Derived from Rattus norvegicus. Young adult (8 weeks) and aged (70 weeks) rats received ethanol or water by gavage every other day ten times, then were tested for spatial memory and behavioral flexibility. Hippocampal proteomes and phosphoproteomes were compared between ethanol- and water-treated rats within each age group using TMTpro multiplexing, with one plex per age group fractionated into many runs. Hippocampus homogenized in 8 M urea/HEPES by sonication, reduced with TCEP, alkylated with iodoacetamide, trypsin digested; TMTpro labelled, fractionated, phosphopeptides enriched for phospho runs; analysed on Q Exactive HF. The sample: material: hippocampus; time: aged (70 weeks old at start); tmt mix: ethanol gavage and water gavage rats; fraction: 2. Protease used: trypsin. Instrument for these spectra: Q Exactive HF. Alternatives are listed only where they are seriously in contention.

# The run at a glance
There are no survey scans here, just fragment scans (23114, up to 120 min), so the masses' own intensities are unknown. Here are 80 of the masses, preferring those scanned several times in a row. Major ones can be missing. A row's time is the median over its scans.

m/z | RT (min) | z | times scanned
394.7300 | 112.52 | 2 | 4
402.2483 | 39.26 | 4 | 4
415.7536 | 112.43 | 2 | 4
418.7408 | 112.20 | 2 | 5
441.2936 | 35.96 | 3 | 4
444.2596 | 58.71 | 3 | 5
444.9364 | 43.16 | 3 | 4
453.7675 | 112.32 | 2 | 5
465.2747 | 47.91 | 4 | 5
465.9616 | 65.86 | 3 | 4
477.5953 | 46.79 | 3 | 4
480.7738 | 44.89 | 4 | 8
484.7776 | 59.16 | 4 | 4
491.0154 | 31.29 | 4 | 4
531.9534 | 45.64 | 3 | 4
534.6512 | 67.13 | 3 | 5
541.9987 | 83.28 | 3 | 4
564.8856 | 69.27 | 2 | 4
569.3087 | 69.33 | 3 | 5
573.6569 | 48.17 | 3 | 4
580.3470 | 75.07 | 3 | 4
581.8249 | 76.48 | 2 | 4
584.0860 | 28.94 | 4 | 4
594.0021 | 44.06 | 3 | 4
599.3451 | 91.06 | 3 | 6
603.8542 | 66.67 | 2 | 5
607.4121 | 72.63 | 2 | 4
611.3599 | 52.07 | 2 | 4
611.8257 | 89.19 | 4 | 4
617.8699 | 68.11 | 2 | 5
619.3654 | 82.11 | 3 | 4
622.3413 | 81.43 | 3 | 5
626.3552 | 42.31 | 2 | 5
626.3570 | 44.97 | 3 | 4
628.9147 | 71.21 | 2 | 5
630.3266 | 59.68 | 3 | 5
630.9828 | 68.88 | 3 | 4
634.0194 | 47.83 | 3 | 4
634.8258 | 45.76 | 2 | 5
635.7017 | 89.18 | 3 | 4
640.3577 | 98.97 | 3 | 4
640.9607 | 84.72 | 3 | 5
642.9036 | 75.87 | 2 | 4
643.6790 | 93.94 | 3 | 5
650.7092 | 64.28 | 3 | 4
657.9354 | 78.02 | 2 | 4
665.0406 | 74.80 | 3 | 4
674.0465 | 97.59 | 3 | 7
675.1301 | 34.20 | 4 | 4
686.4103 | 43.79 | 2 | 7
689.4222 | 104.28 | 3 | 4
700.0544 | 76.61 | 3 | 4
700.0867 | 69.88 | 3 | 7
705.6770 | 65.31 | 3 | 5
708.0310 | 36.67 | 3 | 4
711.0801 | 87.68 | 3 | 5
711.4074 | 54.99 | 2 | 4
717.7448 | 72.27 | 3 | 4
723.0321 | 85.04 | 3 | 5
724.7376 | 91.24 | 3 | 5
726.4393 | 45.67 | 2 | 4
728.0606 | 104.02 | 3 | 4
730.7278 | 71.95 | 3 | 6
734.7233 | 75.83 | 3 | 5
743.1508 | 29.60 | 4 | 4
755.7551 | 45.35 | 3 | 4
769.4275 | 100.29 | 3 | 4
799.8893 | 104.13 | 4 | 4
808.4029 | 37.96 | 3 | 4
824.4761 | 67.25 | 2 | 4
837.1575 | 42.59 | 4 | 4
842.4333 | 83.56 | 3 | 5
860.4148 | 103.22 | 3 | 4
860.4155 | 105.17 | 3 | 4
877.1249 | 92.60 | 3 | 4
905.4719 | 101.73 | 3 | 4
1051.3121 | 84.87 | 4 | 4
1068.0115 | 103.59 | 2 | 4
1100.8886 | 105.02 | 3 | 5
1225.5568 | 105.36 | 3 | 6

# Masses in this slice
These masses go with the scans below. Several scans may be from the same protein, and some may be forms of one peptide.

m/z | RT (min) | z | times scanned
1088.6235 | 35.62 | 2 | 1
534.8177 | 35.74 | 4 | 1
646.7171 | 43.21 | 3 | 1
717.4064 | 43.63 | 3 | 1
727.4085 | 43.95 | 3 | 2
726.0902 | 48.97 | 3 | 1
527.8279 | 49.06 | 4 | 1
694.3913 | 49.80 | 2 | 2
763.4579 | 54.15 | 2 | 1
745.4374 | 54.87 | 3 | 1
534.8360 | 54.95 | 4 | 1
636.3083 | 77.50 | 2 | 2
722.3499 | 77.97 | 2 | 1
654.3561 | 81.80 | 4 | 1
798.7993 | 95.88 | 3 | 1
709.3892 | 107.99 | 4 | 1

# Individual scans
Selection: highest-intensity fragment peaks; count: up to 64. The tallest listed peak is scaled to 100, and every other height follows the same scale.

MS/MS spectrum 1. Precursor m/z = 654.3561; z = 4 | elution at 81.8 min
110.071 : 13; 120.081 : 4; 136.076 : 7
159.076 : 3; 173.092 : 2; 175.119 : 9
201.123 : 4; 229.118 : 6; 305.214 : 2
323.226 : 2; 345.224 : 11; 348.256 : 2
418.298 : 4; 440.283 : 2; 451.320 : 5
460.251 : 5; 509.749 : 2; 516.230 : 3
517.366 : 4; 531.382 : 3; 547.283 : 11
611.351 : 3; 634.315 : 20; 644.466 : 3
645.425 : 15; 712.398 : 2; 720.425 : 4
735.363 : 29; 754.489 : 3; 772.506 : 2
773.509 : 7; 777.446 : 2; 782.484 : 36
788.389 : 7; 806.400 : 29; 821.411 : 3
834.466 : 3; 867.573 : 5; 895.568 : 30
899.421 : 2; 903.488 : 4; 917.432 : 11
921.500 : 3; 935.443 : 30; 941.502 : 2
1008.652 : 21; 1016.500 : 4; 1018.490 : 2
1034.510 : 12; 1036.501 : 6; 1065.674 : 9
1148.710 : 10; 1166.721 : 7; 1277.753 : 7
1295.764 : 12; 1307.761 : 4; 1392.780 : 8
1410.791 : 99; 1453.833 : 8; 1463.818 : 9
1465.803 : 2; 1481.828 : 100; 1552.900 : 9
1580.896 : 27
Fragment assignments:
175.119	y1 +R
345.224	y3 +AV
460.251	y4 +D
547.283	y5 +S
634.315	y6 +S
735.363	y7 +T
806.400	y8 +A
935.443	y9 +E
1034.510	y10 +V
418.298	b1 +[TMTpro]-L
517.366	b2 +V
645.425	b3 +Q
782.484	b4 +H
895.568	b5 +I
1008.652	b6 +L
1065.674	b7 +G
1166.721	b8 +T
1295.764	b9 +E
1410.791	b10 +D
1481.828	b11 +A
1580.896	b12 +V
788.389	y8-H2O
917.432	y9-H2O
1016.500	y10-H2O
1148.710	b8-H2O
1277.753	b9-H2O
1392.780	b10-H2O
1463.818	b11-H2O
754.489	a4
867.573	a5
1453.833	a11
1552.900	a12
159.076	internal GT
173.092	internal AT
201.123	internal VE-CO
229.118	internal VE
110.071	immonium H
305.214	whole tag
Peptide matches: {"[TMTpro]-LVQHILGTEDAVVEATSSDAVR": "high"}
From: Alpha- and gamma-adaptin-binding protein p34 (Aagab, Q9R0Z7)

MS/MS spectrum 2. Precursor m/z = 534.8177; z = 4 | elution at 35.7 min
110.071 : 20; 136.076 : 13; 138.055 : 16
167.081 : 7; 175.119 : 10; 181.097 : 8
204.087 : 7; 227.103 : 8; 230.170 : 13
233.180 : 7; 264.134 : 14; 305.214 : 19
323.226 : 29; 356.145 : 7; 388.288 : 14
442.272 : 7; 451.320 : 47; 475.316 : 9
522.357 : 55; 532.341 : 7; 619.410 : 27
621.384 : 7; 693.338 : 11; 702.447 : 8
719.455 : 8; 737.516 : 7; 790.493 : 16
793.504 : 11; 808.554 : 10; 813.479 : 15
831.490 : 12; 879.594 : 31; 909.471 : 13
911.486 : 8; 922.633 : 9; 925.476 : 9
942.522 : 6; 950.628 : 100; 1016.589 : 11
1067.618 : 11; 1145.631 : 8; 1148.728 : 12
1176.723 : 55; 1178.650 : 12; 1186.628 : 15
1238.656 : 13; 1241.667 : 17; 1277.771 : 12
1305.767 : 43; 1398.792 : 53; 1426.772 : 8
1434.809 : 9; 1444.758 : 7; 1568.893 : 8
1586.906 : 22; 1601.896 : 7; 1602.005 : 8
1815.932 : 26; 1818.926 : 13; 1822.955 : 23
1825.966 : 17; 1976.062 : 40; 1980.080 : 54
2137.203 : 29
Fragment assignments:
451.320	y1 +K[TMTpro]
522.357	y2 +A
619.410	y3 +P
702.447	y4 +T[Dehydrated]
831.490	y5 +E
1186.628	y8 +PEE
737.516	b1 +[TMTpro]-K[TMTpro]
808.554	b2 +A
879.594	b3 +A
950.628	b4 +A
1176.723	b6 +PE
1305.767	b7 +E
1434.809	b8 +E
813.479	y5-H2O
942.522	y6-H2O
922.633	a4
1148.728	a6
1277.771	a7
356.145	internal PEE
305.214	whole tag
Peptide matches: {"[TMTpro]-K[TMTpro]AAAPEEET[Dehydrated]PAK[TMTpro]": "fairly high"}
From: Neurofilament heavy polypeptide (Nefh, P16884)

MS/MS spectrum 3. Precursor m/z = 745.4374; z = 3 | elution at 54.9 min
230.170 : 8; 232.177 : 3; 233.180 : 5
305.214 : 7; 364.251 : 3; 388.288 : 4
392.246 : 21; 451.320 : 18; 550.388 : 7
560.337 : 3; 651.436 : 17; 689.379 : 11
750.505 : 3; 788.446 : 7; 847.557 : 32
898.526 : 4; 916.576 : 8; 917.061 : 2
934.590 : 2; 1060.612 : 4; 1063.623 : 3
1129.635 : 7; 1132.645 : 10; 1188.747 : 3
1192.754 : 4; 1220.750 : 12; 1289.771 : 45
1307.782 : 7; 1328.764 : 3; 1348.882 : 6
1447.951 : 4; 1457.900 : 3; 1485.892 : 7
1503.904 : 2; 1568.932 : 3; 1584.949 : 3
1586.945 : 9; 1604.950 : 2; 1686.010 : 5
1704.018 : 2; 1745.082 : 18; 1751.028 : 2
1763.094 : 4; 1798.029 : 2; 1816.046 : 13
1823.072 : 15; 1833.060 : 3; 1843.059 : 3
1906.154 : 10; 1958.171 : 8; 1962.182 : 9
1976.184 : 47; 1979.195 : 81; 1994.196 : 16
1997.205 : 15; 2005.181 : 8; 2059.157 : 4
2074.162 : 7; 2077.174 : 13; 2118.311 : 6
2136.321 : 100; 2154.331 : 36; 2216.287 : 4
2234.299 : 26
Fragment assignments:
451.320	y1 +K[TMTpro]
550.388	y2 +V
651.436	y3 +T
750.505	y4 +V
847.557	y5 +P
1843.059	y11
392.246	b1 +[TMTpro]-S
560.337	b3 +PA
689.379	b4 +E
788.446	b5 +V
1220.750	b6 +K[TMTpro]
916.576	y6-H3PO4
1348.882	y7-H3PO4
1447.951	y8-H3PO4
1745.082	y11-H3PO4
1289.771	b7-H3PO4
1485.892	b9-H3PO4
1586.945	b10-H3PO4
1686.010	b11-H3PO4
364.251	a1
1192.754	a6
2234.299	parent
305.214	whole tag
Peptide matches: {"[TMTpro]-SPAEVK[TMTpro]S[Phospho]PVTVK[TMTpro]": "high"}
From: Neurofilament heavy polypeptide (Nefh, P16884)

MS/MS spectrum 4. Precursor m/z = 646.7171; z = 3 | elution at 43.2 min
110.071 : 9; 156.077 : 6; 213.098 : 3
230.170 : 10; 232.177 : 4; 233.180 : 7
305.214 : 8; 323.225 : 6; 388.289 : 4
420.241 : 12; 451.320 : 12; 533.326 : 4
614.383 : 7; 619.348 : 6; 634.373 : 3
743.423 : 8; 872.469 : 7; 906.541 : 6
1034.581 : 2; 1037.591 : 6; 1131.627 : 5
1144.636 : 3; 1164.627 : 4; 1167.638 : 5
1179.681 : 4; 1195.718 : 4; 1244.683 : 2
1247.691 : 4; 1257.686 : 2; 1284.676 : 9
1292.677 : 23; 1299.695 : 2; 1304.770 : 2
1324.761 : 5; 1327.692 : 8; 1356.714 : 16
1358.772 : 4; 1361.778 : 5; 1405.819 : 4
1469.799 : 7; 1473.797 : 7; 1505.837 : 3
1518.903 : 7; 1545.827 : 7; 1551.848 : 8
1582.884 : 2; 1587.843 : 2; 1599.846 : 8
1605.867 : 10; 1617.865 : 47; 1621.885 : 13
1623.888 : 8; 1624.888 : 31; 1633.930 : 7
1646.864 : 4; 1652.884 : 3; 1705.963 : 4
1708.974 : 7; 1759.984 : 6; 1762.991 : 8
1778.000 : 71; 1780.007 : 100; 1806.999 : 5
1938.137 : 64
Fragment assignments:
451.320	y1 +K[TMTpro]
614.383	y2 +Y
743.423	y3 +E
872.469	y4 +E
1304.770	y5 +K[TMTpro]
1405.819	y6 +T
1518.903	y7 +I
420.241	b1 +[TMTpro]-D
533.326	b2 +I
634.373	b3 +T
1195.718	b5 +K[TMTpro]E
1324.761	b6 +E
1938.137	parent
305.214	whole tag
Peptide matches: {"[TMTpro]-DITK[TMTpro]EEYK[TMTpro]": "fairly high"}
From: Splicing factor, arginine/serine-rich 19 (Scaf1, Q63624)

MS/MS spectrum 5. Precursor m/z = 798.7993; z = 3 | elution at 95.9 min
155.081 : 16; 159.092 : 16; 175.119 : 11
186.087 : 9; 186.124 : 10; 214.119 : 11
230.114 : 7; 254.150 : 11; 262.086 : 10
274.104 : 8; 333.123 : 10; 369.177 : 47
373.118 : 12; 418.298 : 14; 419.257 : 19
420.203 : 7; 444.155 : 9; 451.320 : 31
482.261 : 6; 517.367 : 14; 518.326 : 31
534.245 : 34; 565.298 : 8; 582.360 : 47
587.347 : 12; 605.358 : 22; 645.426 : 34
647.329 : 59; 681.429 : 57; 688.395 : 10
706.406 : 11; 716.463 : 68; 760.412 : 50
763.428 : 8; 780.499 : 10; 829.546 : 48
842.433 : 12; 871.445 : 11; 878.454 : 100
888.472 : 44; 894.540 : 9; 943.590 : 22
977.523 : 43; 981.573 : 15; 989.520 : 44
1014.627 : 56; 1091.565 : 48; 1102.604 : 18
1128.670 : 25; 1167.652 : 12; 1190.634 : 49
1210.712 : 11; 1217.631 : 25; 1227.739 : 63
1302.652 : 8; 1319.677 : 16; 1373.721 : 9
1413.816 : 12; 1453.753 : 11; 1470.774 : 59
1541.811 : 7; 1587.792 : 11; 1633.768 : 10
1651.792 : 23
Fragment assignments:
451.320	y1 +K[TMTpro]
582.360	y2 +M
681.429	y3 +V
780.499	y4 +V
894.540	y5 +N
981.573	y6 +S
1167.652	y7 +W
418.298	b1 +[TMTpro]-I
517.367	b2 +V
645.426	b3 +Q
716.463	b4 +A
829.546	b5 +L
943.590	b6 +N
1014.627	b7 +A
1128.670	b8 +N
1227.739	b9 +V
1413.816	b10 +W
1210.712	b9-NH3
159.092	immonium W
Peptide matches: {"[TMTpro]-IVQALNANVWSNVVMK[TMTpro]": "high"}
From: Alpha- and gamma-adaptin-binding protein p34 (Aagab, Q9R0Z7)

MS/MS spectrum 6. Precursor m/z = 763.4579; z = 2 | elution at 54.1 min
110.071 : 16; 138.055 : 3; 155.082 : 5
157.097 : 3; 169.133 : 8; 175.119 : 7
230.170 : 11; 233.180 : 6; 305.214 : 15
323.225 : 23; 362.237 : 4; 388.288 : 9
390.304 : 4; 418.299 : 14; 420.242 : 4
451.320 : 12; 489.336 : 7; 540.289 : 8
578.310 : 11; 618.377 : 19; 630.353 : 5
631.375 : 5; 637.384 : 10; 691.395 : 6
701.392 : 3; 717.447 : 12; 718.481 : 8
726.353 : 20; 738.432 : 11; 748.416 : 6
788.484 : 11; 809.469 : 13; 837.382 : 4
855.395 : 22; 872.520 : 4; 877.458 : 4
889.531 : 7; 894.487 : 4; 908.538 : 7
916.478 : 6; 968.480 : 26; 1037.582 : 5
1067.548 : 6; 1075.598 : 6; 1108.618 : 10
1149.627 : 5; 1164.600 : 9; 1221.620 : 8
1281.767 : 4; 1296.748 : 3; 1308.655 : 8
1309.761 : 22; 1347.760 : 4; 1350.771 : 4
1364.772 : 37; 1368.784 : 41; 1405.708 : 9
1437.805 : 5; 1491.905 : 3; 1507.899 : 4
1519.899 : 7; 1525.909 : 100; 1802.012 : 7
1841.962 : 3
Fragment assignments:
451.320	y1 +K[TMTpro]
637.384	y3 +GE
738.432	y4 +T
809.469	y5 +A
908.538	y6 +V
1037.582	y7 +E
1108.618	y8 +A
418.299	b1 +[TMTpro]-L
489.336	b2 +A
618.377	b3 +E
717.447	b4 +V
788.484	b5 +A
889.531	b6 +T
1075.598	b8 +GE
390.304	a1
1525.909	parent
305.214	whole tag
Peptide matches: {"[TMTpro]-LAEVATGEK[TMTpro]": "high"}
From: 14-3-3 protein gamma (Ywhag, P61983)

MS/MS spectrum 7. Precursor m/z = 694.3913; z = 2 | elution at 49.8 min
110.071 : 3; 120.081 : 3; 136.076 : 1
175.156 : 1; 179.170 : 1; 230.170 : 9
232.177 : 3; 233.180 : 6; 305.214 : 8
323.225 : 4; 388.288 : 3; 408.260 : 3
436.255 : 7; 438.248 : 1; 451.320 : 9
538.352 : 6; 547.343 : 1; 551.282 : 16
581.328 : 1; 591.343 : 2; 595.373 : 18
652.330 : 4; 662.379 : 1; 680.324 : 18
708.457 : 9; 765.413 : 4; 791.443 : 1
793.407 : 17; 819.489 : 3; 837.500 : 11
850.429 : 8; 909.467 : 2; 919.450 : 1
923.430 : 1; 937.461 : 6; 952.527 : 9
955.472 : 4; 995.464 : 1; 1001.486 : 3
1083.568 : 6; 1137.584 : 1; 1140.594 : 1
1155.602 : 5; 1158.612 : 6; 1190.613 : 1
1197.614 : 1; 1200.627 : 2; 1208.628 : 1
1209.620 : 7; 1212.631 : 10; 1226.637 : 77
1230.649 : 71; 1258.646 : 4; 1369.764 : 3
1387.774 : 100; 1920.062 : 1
Fragment assignments:
451.320	y1 +K[TMTpro]
538.352	y2 +S
595.373	y3 +G
708.457	y4 +L
837.500	y5 +E
952.527	y6 +D
436.255	b1 +[TMTpro]-M
551.282	b2 +D
680.324	b3 +E
793.407	b4 +L
850.429	b5 +G
937.461	b6 +S
819.489	y5-H2O
919.450	b6-H2O
408.260	a1
652.330	a3
765.413	a4
909.467	a6
1387.774	parent
305.214	whole tag
Peptide matches: {"[TMTpro]-MDELGSK[TMTpro]": "high"}
From: Claudin-11 (Cldn11, Q99P82)

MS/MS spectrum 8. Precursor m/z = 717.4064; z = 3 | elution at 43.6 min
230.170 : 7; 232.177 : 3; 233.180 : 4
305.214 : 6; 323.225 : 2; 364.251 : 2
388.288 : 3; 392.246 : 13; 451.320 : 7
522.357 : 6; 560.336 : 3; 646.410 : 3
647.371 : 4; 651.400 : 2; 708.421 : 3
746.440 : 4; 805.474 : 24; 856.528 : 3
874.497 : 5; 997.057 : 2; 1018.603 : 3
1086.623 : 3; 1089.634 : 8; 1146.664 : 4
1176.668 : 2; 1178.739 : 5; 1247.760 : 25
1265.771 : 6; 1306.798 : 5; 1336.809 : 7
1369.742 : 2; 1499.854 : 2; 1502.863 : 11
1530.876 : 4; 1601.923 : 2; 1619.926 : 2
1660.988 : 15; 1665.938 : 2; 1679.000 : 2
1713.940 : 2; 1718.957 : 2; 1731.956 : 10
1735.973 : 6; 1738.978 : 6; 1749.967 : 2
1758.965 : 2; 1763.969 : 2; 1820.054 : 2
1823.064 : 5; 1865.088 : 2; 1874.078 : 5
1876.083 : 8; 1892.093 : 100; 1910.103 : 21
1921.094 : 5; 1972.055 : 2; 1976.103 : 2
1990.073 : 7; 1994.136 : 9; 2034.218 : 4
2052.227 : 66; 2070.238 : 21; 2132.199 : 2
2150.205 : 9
Fragment assignments:
451.320	y1 +K[TMTpro]
522.357	y2 +A
651.400	y3 +E
708.421	y4 +G
805.474	y5 +P
1758.965	y11
392.246	b1 +[TMTpro]-S
560.336	b3 +PA
647.371	b4 +S
746.440	b5 +V
1178.739	b6 +K[TMTpro]
874.497	y6-H3PO4
1306.798	y7-H3PO4
1660.988	y11-H3PO4
1247.760	b7-H3PO4
1530.876	b10-H3PO4
1601.923	b11-H3PO4
364.251	a1
2150.205	parent
305.214	whole tag
Peptide matches: {"[TMTpro]-SPASVK[TMTpro]S[Phospho]PGEAK[TMTpro]": "high"}
From: Neurofilament heavy polypeptide (Nefh, P16884)

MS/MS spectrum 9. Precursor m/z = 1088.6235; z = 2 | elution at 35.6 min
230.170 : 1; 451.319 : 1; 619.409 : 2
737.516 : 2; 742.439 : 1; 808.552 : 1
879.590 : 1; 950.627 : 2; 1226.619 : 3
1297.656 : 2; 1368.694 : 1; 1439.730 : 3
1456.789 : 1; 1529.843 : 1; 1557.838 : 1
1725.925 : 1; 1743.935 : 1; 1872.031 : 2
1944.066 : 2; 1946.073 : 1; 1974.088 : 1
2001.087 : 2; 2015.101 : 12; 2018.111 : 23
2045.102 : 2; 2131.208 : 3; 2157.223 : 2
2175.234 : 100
Fragment assignments:
451.319	y1 +K[TMTpro]
619.409	y3 +PA
1226.619	y8
1297.656	y9 +A
1368.694	y10 +A
1439.730	y11 +A
737.516	b1 +[TMTpro]-K[TMTpro]
808.552	b2 +A
879.590	b3 +A
950.627	b4 +A
1456.789	b8
1557.838	b9 +T
1725.925	b11 +PA
1529.843	a9
Peptide matches: {"[TMTpro]-K[TMTpro]AAAPEEETPAK[TMTpro] + a sodium ion in place of a proton (+21.982 Da) (site open)": "low"}
From: Neurofilament heavy polypeptide (Nefh, P16884), if the peptide is right

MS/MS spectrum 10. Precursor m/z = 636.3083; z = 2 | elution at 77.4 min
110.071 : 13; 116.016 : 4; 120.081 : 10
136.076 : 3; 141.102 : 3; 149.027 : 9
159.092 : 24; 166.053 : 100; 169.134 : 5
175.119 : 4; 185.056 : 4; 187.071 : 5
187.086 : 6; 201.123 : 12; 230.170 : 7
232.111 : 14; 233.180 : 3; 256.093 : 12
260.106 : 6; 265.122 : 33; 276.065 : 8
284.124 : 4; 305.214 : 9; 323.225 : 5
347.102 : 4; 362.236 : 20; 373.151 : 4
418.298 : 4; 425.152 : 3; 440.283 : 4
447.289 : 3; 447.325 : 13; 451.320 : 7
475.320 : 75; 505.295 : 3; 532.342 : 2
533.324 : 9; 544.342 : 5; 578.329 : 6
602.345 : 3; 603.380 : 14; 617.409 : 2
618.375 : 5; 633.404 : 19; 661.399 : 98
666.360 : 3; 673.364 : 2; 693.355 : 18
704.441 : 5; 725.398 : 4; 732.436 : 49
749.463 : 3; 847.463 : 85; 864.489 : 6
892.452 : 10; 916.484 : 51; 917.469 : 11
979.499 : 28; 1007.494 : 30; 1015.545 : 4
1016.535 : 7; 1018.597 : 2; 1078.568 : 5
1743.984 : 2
Fragment assignments:
166.053	y1 +M[Oxidation]
265.122	y2 +V
425.152	y3 +C[Carbamidomethyl]
362.236	b1 +[TMTpro]-G
475.320	b2 +L
661.399	b3 +W
732.436	b4 +A
847.463	b5 +D
1007.494	b6 +C[Carbamidomethyl]
201.123	y2-CH4SO
447.325	a2
633.404	a3
704.441	a4
979.499	a6
187.071	internal AD
232.111	internal C[Carbamidomethyl]V-CO
260.106	internal C[Carbamidomethyl]V
276.065	internal DC[Carbamidomethyl]
347.102	internal ADC[Carbamidomethyl]
373.151	internal WAD
159.092	immonium W
305.214	whole tag
Peptide matches: {"[TMTpro]-GLWADC[Carbamidomethyl]VM[Oxidation]": "high"}
From: Claudin-11 (Cldn11, Q99P82)

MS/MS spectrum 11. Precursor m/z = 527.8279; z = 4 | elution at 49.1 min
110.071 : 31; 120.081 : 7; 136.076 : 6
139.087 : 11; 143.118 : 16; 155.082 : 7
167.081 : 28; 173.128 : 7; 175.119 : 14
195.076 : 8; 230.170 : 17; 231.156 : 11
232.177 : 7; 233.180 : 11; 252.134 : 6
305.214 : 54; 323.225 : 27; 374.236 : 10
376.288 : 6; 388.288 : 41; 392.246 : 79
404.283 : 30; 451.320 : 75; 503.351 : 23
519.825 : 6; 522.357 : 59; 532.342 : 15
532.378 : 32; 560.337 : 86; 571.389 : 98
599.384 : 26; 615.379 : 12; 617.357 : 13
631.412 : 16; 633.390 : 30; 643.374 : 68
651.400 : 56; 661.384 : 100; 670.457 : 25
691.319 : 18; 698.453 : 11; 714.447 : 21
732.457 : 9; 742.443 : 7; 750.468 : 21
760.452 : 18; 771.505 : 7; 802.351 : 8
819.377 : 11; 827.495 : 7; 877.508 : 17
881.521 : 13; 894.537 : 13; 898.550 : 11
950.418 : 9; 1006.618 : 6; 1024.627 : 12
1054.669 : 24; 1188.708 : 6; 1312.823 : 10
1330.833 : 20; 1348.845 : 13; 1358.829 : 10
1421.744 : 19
Fragment assignments:
451.320	y1 +K[TMTpro]
522.357	y2 +A
651.400	y3 +E
750.468	y4 +V
1348.845	y7 +K[TMTpro]S[Dehydrated]P
392.246	b1 +[TMTpro]-S
560.337	b3 +PA
661.384	b4 +T
760.452	b5 +V
1358.829	b8 +K[TMTpro]S[Dehydrated]P
633.390	y3-H2O
732.457	y4-H2O
1330.833	y7-H2O
643.374	b4-H2O
742.443	b5-H2O
532.342	a3
139.087	internal S[Dehydrated]P-CO
167.081	internal S[Dehydrated]P
532.378	internal VK[TMTpro]
599.384	internal K[TMTpro]S[Dehydrated]P
698.453	internal VK[TMTpro]S[Dehydrated]P
305.214	whole tag
Peptide matches: {"[TMTpro]-SPATVK[TMTpro]S[Dehydrated]PVEAK[TMTpro]": "medium", "[TMTpro]-SPATVK[TMTpro]SPVE[Dehydrated]AK[TMTpro]": "very low"}
From: Neurofilament heavy polypeptide (Nefh, P16884)

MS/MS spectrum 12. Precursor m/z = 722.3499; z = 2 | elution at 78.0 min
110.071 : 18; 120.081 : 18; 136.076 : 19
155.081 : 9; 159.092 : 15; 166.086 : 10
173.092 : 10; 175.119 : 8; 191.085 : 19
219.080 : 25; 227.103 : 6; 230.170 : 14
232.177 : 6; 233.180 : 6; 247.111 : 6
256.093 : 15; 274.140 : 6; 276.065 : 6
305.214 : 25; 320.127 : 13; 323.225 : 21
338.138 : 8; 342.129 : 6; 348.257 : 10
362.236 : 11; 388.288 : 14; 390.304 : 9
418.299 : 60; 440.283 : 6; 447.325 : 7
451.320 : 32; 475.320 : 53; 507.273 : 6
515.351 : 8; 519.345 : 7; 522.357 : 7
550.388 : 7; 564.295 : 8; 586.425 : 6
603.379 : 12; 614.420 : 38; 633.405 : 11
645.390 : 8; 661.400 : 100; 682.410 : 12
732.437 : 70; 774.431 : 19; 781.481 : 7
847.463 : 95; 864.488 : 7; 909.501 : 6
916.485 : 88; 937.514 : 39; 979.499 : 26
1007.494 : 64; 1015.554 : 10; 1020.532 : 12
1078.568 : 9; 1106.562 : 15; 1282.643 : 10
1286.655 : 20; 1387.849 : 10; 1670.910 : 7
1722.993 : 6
Relative to scan 10, this peptide measures about 172.08 Da heavier. Shared peaks include that scan's b1, b2, b3, b4, b5 and b6. Shifted by that mass: scan 10's y1 to 338.138 (y3 here).
Fragment assignments:
338.138	y3 +M[Oxidation]AT
362.236	b1 +[TMTpro]-G
475.320	b2 +L
661.400	b3 +W
732.437	b4 +A
847.463	b5 +D
1007.494	b6 +C[Carbamidomethyl]
1106.562	b7 +V
173.092	y2-H2O
274.140	y3-CH4SO
320.127	y3-H2O
447.325	a2
633.405	a3
979.499	a6
1078.568	a7
159.092	immonium W
305.214	whole tag
Peptide matches: {"[TMTpro]-GLWADC[Carbamidomethyl]VM[Oxidation]AT": "high"}
From: Claudin-11 (Cldn11, Q99P82)

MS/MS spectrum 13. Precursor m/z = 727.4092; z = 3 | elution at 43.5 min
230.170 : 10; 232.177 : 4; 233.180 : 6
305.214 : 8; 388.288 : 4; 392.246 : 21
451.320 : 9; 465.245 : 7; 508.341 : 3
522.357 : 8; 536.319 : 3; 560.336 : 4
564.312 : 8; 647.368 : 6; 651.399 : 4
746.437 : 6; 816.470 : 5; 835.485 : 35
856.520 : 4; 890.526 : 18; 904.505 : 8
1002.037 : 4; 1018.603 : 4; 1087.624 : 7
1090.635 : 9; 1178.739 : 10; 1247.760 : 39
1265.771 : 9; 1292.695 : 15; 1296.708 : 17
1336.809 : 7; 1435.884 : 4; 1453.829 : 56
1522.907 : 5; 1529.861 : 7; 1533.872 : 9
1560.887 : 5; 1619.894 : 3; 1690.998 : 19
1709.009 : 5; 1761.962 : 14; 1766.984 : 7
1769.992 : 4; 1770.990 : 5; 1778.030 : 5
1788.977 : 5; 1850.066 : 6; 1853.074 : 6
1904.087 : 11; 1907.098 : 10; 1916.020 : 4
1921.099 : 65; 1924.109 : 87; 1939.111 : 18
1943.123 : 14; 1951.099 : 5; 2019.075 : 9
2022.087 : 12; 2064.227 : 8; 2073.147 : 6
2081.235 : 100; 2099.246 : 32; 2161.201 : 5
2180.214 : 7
Fragment assignments:
451.320	y1 +K[TMTpro]
522.357	y2 +A
651.399	y3 +E
835.485	y5 +PS
1788.977	y11
392.246	b1 +[TMTpro]-S
560.336	b3 +PA
647.368	b4 +S
746.437	b5 +V
1178.739	b6 +K[TMTpro]
904.505	y6-H3PO4
1336.809	y7-H3PO4
1435.884	y8-H3PO4
1522.907	y9-H3PO4
1690.998	y11-H3PO4
1247.760	b7-H3PO4
1560.887	b10-H3PO4
816.470	b11-H3PO4²⁺
2180.214	parent
305.214	whole tag
Peptide matches: {"[TMTpro]-SPASVK[TMTpro]S[Phospho]PSEAK[TMTpro]": "fairly high"}
From: Neurofilament heavy polypeptide (Nefh, P16884)

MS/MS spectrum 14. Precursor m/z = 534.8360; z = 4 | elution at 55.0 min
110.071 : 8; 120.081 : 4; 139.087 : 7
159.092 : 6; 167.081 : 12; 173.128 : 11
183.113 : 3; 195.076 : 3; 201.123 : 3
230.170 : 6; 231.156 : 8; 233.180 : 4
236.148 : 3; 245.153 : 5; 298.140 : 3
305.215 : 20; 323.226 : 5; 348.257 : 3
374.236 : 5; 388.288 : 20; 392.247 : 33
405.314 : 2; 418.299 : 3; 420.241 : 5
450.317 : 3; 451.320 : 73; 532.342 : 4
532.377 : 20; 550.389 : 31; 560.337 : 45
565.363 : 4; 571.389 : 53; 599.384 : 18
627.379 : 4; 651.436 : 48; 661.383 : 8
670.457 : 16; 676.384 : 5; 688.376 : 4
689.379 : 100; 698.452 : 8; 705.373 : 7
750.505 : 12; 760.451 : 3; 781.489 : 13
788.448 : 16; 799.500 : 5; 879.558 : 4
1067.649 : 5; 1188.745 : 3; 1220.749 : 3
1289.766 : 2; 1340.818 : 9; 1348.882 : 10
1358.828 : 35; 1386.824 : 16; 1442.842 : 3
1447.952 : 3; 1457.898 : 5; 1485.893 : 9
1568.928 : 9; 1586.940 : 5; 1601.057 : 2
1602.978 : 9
Compared with scan 3, this peptide measures about 97.98 Da lighter. Recurring here: that scan's b3, b4, b5, b6, y1, y2, y3 and y4.
Fragment assignments:
451.320	y1 +K[TMTpro]
550.389	y2 +V
651.436	y3 +T
750.505	y4 +V
1348.882	y7 +K[TMTpro]S[Dehydrated]P
1447.952	y8 +V
392.247	b1 +[TMTpro]-S
560.337	b3 +PA
689.379	b4 +E
788.448	b5 +V
1220.749	b6 +K[TMTpro]
1289.766	b7 +S[Dehydrated]
1386.824	b8 +P
1485.893	b9 +V
1586.940	b10 +T
532.377	y2-H2O
1568.928	b10-H2O
532.342	a3
661.383	a4
760.451	a5
1358.828	a8
1457.898	a9
139.087	internal S[Dehydrated]P-CO
167.081	internal S[Dehydrated]P
173.128	internal VT-CO
183.113	internal VT-H2O
201.123	internal VT
298.140	internal PAE
599.384	internal K[TMTpro]S[Dehydrated]P
698.452	internal VK[TMTpro]S[Dehydrated]P
305.215	whole tag
Peptide matches: {"[TMTpro]-SPAEVK[TMTpro]S[Dehydrated]PVTVK[TMTpro]": "fairly high"}
From: Neurofilament heavy polypeptide (Nefh, P16884)

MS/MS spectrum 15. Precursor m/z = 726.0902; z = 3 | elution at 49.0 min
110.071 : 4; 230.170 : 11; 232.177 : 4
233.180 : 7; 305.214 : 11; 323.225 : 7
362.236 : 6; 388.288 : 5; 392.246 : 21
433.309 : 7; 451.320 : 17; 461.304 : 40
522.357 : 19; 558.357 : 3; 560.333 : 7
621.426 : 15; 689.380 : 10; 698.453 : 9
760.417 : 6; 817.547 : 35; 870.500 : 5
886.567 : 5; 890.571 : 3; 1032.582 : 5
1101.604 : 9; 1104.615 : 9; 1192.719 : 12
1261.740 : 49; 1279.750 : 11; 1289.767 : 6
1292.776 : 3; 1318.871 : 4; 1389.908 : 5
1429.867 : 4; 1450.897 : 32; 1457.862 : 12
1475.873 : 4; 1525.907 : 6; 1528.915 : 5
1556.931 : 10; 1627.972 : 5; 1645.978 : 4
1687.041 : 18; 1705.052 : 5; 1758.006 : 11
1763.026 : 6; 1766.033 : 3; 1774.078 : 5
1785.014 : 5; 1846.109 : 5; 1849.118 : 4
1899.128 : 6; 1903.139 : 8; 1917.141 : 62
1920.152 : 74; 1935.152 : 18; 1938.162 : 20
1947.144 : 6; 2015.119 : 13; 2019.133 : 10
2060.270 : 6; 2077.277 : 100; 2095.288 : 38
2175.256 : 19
Fragment assignments:
451.320	y1 +K[TMTpro]
522.357	y2 +A
621.426	y3 +V
817.547	y5 +PV
1785.014	y11
392.246	b1 +[TMTpro]-S
560.333	b3 +PA
689.380	b4 +E
760.417	b5 +A
1192.719	b6 +K[TMTpro]
433.309	y1-H2O
886.567	y6-H3PO4
1318.871	y7-H3PO4
1389.908	y8-H3PO4
1687.041	y11-H3PO4
1261.740	b7-H3PO4
1457.862	b9-H3PO4
1556.931	b10-H3PO4
1627.972	b11-H3PO4
461.304	a2
305.214	whole tag
Peptide matches: {"[TMTpro]-SPAEAK[TMTpro]S[Phospho]PVVAK[TMTpro]": "high"}
From: Neurofilament heavy polypeptide (Nefh, P16884)

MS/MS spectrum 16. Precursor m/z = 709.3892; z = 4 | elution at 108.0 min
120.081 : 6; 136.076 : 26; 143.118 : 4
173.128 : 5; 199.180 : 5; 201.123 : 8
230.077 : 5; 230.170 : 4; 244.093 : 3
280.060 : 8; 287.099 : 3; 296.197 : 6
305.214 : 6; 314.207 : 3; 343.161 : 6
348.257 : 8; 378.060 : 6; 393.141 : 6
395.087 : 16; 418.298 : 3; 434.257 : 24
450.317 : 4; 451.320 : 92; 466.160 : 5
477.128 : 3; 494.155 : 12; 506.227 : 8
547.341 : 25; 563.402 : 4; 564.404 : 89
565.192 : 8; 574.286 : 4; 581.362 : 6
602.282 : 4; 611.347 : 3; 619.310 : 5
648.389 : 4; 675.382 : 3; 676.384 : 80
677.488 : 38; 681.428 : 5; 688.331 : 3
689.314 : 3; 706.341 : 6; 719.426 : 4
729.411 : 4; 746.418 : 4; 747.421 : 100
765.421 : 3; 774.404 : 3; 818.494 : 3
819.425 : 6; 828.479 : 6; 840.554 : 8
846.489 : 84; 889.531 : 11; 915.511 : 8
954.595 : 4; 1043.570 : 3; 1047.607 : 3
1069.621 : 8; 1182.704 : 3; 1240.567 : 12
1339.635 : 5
Fragment assignments:
451.320	y1 +K[TMTpro]
564.404	y2 +I
677.488	y3 +L
840.554	y4 +Y
954.595	y5 +N
1069.621	y6 +D
1182.704	y7 +L
434.257	b1 +[TMTpro]-E
547.341	b2 +L
676.384	b3 +E
747.421	b4 +A
846.489	b5 +V
1240.567	b8 +C[Trioxidation]QD
1339.635	b9 +V
729.411	b4-H2O
828.479	b5-H2O
719.426	a4
818.494	a5
173.128	internal LS-CO
201.123	internal LS
230.077	internal DN
244.093	internal QD
280.060	internal C[Trioxidation]Q
296.197	internal LSL-H2O
314.207	internal LSL
343.161	internal QDV
393.141	internal DNY
395.087	internal C[Trioxidation]QD
494.155	internal VC[Trioxidation]QD
506.227	internal LDNY
136.076	immonium Y
305.214	whole tag
Peptide matches: {"[TMTpro]-ELEAVC[Trioxidation]QDVLSLLDNYLIK[TMTpro]": "fairly high"}
From: 14-3-3 protein gamma (Ywhag, P61983)

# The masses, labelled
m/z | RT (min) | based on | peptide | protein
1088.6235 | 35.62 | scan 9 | [TMTpro]-K[TMTpro]AAAPEEETPAK[TMTpro] with a sodium ion in place of a proton (+21.982 Da) (unlocalised) (only a guess) | Nefh, if the peptide is right
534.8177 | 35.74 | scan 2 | [TMTpro]-K[TMTpro]AAAPEEET[Dehydrated]PAK[TMTpro] | Nefh
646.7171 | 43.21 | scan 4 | [TMTpro]-DITK[TMTpro]EEYK[TMTpro] | Scaf1
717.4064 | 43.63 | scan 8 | [TMTpro]-SPASVK[TMTpro]S[Phospho]PGEAK[TMTpro] | Nefh
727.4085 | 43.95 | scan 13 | [TMTpro]-SPASVK[TMTpro]S[Phospho]PSEAK[TMTpro] | Nefh
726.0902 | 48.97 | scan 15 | [TMTpro]-SPAEAK[TMTpro]S[Phospho]PVVAK[TMTpro] | Nefh
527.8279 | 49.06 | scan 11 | [TMTpro]-SPATVK[TMTpro]S[Dehydrated]PVEAK[TMTpro] (site uncertain) | Nefh
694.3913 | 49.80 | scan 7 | [TMTpro]-MDELGSK[TMTpro] | Cldn11
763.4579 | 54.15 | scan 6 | [TMTpro]-LAEVATGEK[TMTpro] | Ywhag
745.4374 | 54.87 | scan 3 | [TMTpro]-SPAEVK[TMTpro]S[Phospho]PVTVK[TMTpro] | Nefh
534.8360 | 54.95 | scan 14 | [TMTpro]-SPAEVK[TMTpro]S[Dehydrated]PVTVK[TMTpro] | Nefh
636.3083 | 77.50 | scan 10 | [TMTpro]-GLWADC[Carbamidomethyl]VM[Oxidation] | Cldn11
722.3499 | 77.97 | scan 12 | [TMTpro]-GLWADC[Carbamidomethyl]VM[Oxidation]AT | Cldn11
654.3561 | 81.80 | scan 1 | [TMTpro]-LVQHILGTEDAVVEATSSDAVR | Aagab
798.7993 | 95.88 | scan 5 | [TMTpro]-IVQALNANVWSNVVMK[TMTpro] | Aagab
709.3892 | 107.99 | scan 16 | [TMTpro]-ELEAVC[Trioxidation]QDVLSLLDNYLIK[TMTpro] | Ywhag

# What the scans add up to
- Scans 1 and 5: 2 peptides of Alpha- and gamma-adaptin-binding protein p34 (Aagab, Q9R0Z7). These scans cover residues 22-43 and 162-177 of its 315 residues.
- Scans 2, 3, 8, 11, 13, 14 and 15: 6 peptides of Neurofilament heavy polypeptide (Nefh, P16884). These scans cover residues 624-635, 648-671, 684-695, 702-713 and 950-961 of its 1072 residues. Scan 9 may belong here too.
- Scans 6 and 16: 2 peptides of 14-3-3 protein gamma (Ywhag, P61983). These scans cover residues 92-110 and 134-142 of its 247 residues.
- Scans 7, 10 and 12: 3 peptides of Claudin-11 (Cldn11, Q99P82). These scans cover residues 44-60 of its 207 residues.